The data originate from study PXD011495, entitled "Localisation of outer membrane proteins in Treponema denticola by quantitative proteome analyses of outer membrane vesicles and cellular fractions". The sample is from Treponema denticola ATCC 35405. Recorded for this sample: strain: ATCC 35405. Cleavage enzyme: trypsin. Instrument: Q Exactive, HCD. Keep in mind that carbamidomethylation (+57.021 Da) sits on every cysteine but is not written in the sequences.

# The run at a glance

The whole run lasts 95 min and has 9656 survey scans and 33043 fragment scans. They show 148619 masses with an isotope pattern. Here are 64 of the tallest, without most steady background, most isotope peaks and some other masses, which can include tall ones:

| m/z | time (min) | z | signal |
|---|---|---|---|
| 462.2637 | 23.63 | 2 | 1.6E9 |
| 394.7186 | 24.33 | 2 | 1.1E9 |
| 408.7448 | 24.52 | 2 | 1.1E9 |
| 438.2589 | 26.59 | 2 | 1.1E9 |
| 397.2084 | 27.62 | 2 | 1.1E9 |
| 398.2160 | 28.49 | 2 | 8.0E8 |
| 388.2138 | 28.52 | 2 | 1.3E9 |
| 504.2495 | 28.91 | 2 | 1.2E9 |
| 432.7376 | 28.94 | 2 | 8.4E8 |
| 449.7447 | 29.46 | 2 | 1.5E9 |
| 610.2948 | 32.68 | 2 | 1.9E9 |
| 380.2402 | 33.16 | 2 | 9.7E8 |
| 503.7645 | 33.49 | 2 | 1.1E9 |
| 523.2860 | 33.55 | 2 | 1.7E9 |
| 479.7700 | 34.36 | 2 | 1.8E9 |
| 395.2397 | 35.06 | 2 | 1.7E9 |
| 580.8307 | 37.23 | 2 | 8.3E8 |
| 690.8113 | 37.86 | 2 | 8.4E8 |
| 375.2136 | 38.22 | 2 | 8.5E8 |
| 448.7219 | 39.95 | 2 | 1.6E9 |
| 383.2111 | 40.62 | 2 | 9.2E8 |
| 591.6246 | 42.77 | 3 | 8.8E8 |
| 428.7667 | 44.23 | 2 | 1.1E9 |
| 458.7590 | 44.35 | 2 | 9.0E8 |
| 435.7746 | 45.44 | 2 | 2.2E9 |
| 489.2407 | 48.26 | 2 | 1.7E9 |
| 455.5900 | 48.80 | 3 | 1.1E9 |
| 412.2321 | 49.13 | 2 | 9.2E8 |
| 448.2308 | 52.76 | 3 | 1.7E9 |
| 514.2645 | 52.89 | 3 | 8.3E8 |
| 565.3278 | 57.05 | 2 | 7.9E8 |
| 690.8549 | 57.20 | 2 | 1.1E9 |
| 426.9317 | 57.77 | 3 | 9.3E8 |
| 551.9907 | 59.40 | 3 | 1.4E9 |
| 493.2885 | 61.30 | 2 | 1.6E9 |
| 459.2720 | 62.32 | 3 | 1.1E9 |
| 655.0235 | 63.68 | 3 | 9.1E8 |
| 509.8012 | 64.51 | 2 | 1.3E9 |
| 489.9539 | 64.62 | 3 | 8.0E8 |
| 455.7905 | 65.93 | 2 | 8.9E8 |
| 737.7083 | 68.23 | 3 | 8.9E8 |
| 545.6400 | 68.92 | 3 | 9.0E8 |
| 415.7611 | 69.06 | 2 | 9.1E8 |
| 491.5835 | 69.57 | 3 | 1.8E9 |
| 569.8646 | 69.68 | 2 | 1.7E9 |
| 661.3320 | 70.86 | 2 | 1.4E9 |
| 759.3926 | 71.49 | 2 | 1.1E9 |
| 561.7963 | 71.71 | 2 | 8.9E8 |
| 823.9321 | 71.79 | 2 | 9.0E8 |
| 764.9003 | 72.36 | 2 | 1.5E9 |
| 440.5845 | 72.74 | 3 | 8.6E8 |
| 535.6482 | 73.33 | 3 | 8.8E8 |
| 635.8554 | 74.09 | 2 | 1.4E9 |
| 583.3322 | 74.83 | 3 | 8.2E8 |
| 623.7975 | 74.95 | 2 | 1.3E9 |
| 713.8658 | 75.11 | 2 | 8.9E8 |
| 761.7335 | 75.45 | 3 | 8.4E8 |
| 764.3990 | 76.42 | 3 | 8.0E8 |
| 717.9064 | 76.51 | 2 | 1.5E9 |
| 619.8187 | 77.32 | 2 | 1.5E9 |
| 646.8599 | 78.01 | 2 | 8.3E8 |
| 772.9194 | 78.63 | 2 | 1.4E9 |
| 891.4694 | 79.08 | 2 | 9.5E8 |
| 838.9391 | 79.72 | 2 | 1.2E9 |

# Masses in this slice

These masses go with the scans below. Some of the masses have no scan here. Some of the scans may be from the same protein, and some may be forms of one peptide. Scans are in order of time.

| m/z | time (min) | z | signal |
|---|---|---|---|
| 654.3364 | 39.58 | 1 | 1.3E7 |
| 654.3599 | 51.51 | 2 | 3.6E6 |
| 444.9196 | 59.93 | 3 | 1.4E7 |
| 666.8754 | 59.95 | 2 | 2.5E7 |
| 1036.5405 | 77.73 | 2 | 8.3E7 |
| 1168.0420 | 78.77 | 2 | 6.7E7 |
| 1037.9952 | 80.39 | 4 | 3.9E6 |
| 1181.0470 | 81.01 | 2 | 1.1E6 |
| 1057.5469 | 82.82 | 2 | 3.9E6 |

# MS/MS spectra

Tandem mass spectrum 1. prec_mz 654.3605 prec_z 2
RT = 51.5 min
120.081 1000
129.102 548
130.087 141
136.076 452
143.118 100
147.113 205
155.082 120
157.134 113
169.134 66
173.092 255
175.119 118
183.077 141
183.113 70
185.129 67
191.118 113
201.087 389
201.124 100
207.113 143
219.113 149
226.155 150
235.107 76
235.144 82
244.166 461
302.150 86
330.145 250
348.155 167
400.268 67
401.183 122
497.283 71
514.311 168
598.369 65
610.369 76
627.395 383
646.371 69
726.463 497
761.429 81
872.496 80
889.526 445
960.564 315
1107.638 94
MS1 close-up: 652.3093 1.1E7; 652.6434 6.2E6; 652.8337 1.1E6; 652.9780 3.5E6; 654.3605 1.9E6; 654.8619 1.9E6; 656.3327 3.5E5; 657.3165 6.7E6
Assigned peaks: y1 +K 147.113, y2 +P 244.166, y3 +R 400.268, y4 +N 514.311, y5 +L 627.395, y6 +V 726.463, y7 +Y 889.526, y8 +A 960.564, y9 +F 1107.638, b2 +Q(deam)A 201.087, b3 +F 348.155, y1-H2O 129.102, y1-NH3 130.087, y2-H2O 226.155, y4-NH3 497.283, y5-NH3 610.369, y7-NH3 872.496, b2-H2O 183.077, b3-H2O 330.145, b4-H2O 401.183, a2 173.092, int(AF-CO) 191.118, int(AY-CO) 207.113, int(AF) 219.113, int(AY) 235.107, immonium F 120.081, immonium Y 136.076
Shortlist:
  Q(deam)AFAYVLNRPK (prob. 0.99)

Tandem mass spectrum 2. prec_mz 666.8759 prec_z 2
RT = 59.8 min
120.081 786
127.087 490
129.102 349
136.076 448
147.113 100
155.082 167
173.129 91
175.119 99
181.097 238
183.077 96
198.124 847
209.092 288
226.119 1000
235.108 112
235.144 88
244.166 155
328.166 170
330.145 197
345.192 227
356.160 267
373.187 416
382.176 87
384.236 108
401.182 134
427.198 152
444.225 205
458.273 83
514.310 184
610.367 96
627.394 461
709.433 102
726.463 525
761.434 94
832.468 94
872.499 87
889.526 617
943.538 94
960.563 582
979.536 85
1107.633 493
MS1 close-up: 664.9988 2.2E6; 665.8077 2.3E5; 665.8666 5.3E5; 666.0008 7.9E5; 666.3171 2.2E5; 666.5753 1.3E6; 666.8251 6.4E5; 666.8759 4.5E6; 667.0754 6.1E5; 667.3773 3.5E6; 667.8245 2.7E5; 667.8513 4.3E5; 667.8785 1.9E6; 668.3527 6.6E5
Compared with scan 1, this peptide measures about 25.03 Da heavier. Recurring here: scan 1's y1, y2, y4, y5, y6, y7, y8 and y9. Shifted by that mass: scan 1's b2 to 226.119, b3 to 373.187.
Assigned peaks: y1 +K 147.113, y2 +P 244.166, y4 +NR 514.310, y5 +L 627.394, y6 +V 726.463, y7 +Y 889.526, y8 +A 960.563, y9 +F 1107.633, b1 +(+26)-Q 155.082, b2 +A 226.119, b3 +F 373.187, b4 +A 444.225, y1-H2O 129.102, y5-NH3 610.367, y6-NH3 709.433, y7-NH3 872.499, y8-NH3 943.538, b2-NH3 209.092, b3-NH3 356.160, b4-NH3 427.198, a1 127.087, a2 198.124, a3 345.192, int(AY) 235.108, int(FAY) 382.176, int(LNR) 384.236, immonium F 120.081, immonium Y 136.076
Shortlist:
  (+26)-QAFAYVLNRPK (prob. 0.85)

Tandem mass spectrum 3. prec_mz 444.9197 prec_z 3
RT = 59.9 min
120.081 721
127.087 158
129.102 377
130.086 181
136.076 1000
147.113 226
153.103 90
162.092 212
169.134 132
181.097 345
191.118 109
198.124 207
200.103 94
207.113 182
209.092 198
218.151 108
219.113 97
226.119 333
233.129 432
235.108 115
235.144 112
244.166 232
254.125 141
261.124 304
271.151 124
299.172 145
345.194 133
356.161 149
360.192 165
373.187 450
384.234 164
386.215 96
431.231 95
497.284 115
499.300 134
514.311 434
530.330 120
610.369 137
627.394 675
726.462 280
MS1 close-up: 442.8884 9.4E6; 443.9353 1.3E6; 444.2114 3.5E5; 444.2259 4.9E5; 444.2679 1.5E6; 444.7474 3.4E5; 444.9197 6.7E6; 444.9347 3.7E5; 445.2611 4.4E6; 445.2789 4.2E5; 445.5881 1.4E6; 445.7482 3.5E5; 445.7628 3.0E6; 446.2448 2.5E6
Same neutral mass as scan 2, in a different charge state and at about the same time. Recurring here: that scan's b2, b3, y1, y2, y4, y5 and y6.
Assigned peaks: y1 +K 147.113, y2 +P 244.166, y4 +NR 514.311, y5 +L 627.394, y6 +V 726.462, b2 +(+26)-QA 226.119, b3 +F 373.187, y1-H2O 129.102, y1-NH3 130.086, y4-NH3 497.284, y5-NH3 610.369, b2-NH3 209.092, b3-NH3 356.161, a1 127.087, a2 198.124, a3 345.194, int(AF-CO) 191.118, int(AY-CO) 207.113, int(AF) 219.113, int(AY) 235.108, int(NR) 271.151, int(LNR) 384.234, immonium F 120.081, immonium Y 136.076
Shortlist:
  (+26)-QAFAYVLNRPK (prob. 0.85)

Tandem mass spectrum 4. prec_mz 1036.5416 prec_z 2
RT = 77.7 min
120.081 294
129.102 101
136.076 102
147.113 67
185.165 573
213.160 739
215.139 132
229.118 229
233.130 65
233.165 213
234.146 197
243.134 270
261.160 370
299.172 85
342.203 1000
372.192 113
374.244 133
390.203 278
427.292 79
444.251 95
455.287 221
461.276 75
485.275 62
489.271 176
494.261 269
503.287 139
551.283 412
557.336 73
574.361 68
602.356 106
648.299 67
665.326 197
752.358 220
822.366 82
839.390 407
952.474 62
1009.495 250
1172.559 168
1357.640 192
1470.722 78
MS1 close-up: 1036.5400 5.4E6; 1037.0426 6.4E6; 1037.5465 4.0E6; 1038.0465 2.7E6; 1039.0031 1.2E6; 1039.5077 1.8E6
Assigned peaks: y1 +K 147.113, y2 +S 234.146, y4 +PY 494.261, y5 +G 551.283, y6 +N 665.326, y7 +S 752.358, y8 +S 839.390, y9 +I 952.474, y10 +G 1009.495, y11 +Y 1172.559, y13 +GQ 1357.640, y14 +L 1470.722, b2 +IV 213.160, b3 +E 342.203, b4 +L 455.287, b5 +F 602.356, y1-H2O 129.102, y6-NH3 648.299, y8-NH3 822.366, a2 185.165, a4 427.292, a5 574.361, int(EL-CO) 215.139, int(VE) 229.118, int(LF-CO) 233.165, int(EL) 243.134, int(LF) 261.160, int(LGQ) 299.172, int(ELF-H2O) 372.192, int(LFL) 374.244, int(ELF) 390.203, int(VELF) 489.271, int(ELFL) 503.287, immonium F 120.081, immonium Y 136.076
Shortlist:
  IVELFLGQYGISSNGPYSK (prob. 0.99)

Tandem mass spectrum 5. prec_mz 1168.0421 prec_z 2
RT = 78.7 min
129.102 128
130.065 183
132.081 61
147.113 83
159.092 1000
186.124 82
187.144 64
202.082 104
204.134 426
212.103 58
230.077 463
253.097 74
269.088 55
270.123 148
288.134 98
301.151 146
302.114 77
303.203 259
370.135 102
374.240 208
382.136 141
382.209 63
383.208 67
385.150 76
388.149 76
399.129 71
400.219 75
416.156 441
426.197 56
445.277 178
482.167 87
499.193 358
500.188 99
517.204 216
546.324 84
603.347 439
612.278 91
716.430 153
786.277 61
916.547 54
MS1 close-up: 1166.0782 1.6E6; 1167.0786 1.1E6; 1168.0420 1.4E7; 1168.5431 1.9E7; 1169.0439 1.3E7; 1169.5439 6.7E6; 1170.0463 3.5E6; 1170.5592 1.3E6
Assigned peaks: y1 +K 147.113, y2 +G 204.134, y3 +V 303.203, y4 +A 374.240, y5 +A 445.277, y6 +T 546.324, y7 +G 603.347, y8 +I 716.430, y10 +SL 916.547, b2 +ND 230.077, b3 +W 416.156, b4 +T 517.204, y1-H2O 129.102, y2-H2O 186.124, b3-NH3 399.129, b4-H2O 499.193, b5-H2O 612.278, a2 202.082, int(WT-H2O) 270.123, int(WT) 288.134, int(GTAA) 301.151, int(DW) 302.114, immonium W 159.092
Shortlist:
  NDWTLWDDDEESLIGTAAVGK (prob. 0.99)

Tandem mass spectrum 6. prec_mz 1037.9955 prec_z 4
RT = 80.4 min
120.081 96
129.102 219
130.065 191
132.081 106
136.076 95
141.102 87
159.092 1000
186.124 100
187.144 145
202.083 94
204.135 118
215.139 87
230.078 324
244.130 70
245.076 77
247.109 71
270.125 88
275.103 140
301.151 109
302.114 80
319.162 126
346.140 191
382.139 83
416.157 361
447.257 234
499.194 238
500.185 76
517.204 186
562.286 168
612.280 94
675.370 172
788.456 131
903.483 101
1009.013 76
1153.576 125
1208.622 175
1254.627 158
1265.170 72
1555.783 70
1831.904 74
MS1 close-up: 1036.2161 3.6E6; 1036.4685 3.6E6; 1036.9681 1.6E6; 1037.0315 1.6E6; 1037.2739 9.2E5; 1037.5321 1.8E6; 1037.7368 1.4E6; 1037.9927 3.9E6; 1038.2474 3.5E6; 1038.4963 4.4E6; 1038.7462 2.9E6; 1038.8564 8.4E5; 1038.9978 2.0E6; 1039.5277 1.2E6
Assigned peaks: y2 +GK 204.135, y3 +D 319.162, y4 +K 447.257, y5 +D 562.286, y6 +L 675.370, y7 +I 788.456, y8 +D 903.483, y10 +SY 1153.576, y11 +T 1254.627, y14 +STL 1555.783, y16 +FE 1831.904, y18(2+) +GK 1009.013, y23(2+) 1208.622, y24(2+) +I 1265.170, b2 +ND 230.078, b3 +W 416.157, b4 +T 517.204, y1-H2O 129.102, y2-H2O 186.124, y3-H2O 301.151, b4-H2O 499.194, b5-H2O 612.280, a2 202.083, int(TL-CO) 187.144, int(TL) 215.139, int(DK) 244.130, int(DE) 245.076, int(DW) 302.114, immonium F 120.081, immonium Y 136.076, immonium W 159.092
Shortlist:
  NDWTLWDDDEESLIGTAAVGKFESTLTSYDILDKDGK at M+1 (prob. 0.90)

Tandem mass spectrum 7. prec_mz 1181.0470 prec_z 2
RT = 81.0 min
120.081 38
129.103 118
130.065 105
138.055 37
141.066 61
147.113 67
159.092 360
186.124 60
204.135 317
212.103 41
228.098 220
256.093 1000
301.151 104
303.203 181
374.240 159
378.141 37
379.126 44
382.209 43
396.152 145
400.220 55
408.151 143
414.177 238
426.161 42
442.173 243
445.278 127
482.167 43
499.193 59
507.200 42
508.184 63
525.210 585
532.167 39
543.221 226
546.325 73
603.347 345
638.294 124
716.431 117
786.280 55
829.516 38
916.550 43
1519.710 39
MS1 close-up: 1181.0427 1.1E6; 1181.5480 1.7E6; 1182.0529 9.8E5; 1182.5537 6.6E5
Relative to scan 5, this peptide measures about 26.01 Da heavier. The peaks in common include that scan's y2, y3, y4, y5, y6, y7, y8 and y10. Moved by the same mass: scan 5's b2 to 256.093, b3 to 442.173, b4 to 543.221.
Assigned peaks: y1 +K 147.113, y2 +G 204.135, y3 +V 303.203, y4 +A 374.240, y5 +A 445.278, y6 +T 546.325, y7 +G 603.347, y8 +I 716.431, y9 +L 829.516, y10 +S 916.550, y15 1519.710, b1 +(+26)-N 141.066, b2 +D 256.093, b3 +W 442.173, b4 +T 543.221, y1-H2O 129.103, y2-H2O 186.124, b4-H2O 525.210, b5-H2O 638.294, a2 228.098, a3 414.177, int(GTAA) 301.151, int(WDDD) 532.167, immonium W 159.092
Shortlist:
  (+26)-NDWTLWDDDEESLIGTAAVGK (prob. 0.90)

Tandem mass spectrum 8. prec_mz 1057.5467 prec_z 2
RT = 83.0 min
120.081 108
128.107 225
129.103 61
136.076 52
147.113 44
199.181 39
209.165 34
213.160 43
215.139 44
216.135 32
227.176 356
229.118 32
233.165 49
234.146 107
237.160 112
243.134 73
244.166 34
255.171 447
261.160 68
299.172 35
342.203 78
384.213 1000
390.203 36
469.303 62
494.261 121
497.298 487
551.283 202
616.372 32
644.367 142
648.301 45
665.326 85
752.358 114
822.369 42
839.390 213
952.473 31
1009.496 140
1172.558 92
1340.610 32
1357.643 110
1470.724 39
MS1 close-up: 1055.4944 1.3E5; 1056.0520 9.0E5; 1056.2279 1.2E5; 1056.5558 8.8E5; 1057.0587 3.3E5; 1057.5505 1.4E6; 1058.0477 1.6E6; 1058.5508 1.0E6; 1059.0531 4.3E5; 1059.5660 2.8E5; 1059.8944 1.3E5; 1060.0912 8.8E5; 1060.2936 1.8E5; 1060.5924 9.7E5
Compared with scan 4, the neutral mass is about 42.01 Da heavier. Shared peaks include scan 4's y6, y7, y8, y9, y10, y11, y13 and y14. Shifted by that mass: scan 4's b2 to 255.171, b3 to 384.213, b4 to 497.298, b5 to 644.367.
Assigned peaks: y1 +K 147.113, y2 +S 234.146, y4 +PY 494.261, y5 +G 551.283, y6 +N 665.326, y7 +S 752.358, y8 +S 839.390, y9 +I 952.473, y10 +G 1009.496, y11 +Y 1172.558, y13 +GQ 1357.643, y14 +L 1470.724, b2 +(ac)-IV 255.171, b3 +E 384.213, b4 +L 497.298, b5 +F 644.367, y1-H2O 129.103, y2-H2O 216.135, y6-NH3 648.301, y8-NH3 822.369, y13-NH3 1340.610, b2-H2O 237.160, a1 128.107, a2 227.176, a4 469.303, a5 616.372, int(EL-CO) 215.139, int(VE) 229.118, int(LF-CO) 233.165, int(EL) 243.134, int(LF) 261.160, int(LGQ) 299.172, int(VEL) 342.203, int(ELF) 390.203, immonium F 120.081, immonium Y 136.076
Shortlist:
  (ac)-IVELFLGQYGISSNGPYSK (prob. 0.90)

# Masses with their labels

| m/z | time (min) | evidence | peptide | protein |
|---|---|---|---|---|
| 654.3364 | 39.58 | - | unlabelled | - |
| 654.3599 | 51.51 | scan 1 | Q(deam)AFAYVLNRPK | oppA |
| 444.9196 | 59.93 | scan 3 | (+26)-QAFAYVLNRPK | oppA |
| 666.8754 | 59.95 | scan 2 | (+26)-QAFAYVLNRPK | oppA |
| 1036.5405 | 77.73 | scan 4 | IVELFLGQYGISSNGPYSK | oppA |
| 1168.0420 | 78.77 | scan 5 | NDWTLWDDDEESLIGTAAVGK | oppA |
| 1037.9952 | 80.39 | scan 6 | NDWTLWDDDEESLIGTAAVGKFESTLTSYDILDKDGK at M+1 | oppA |
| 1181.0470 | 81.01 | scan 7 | (+26)-NDWTLWDDDEESLIGTAAVGK | oppA |
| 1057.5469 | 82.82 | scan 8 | (ac)-IVELFLGQYGISSNGPYSK | oppA |

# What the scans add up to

- Scans 1, 2, 3, 4, 5, 6, 7 and 8: 4 peptides of Peptide ABC transporter, peptide-binding protein OppA (oppA, Q73NT1). These scans cover residues 306-372 of its 591 residues.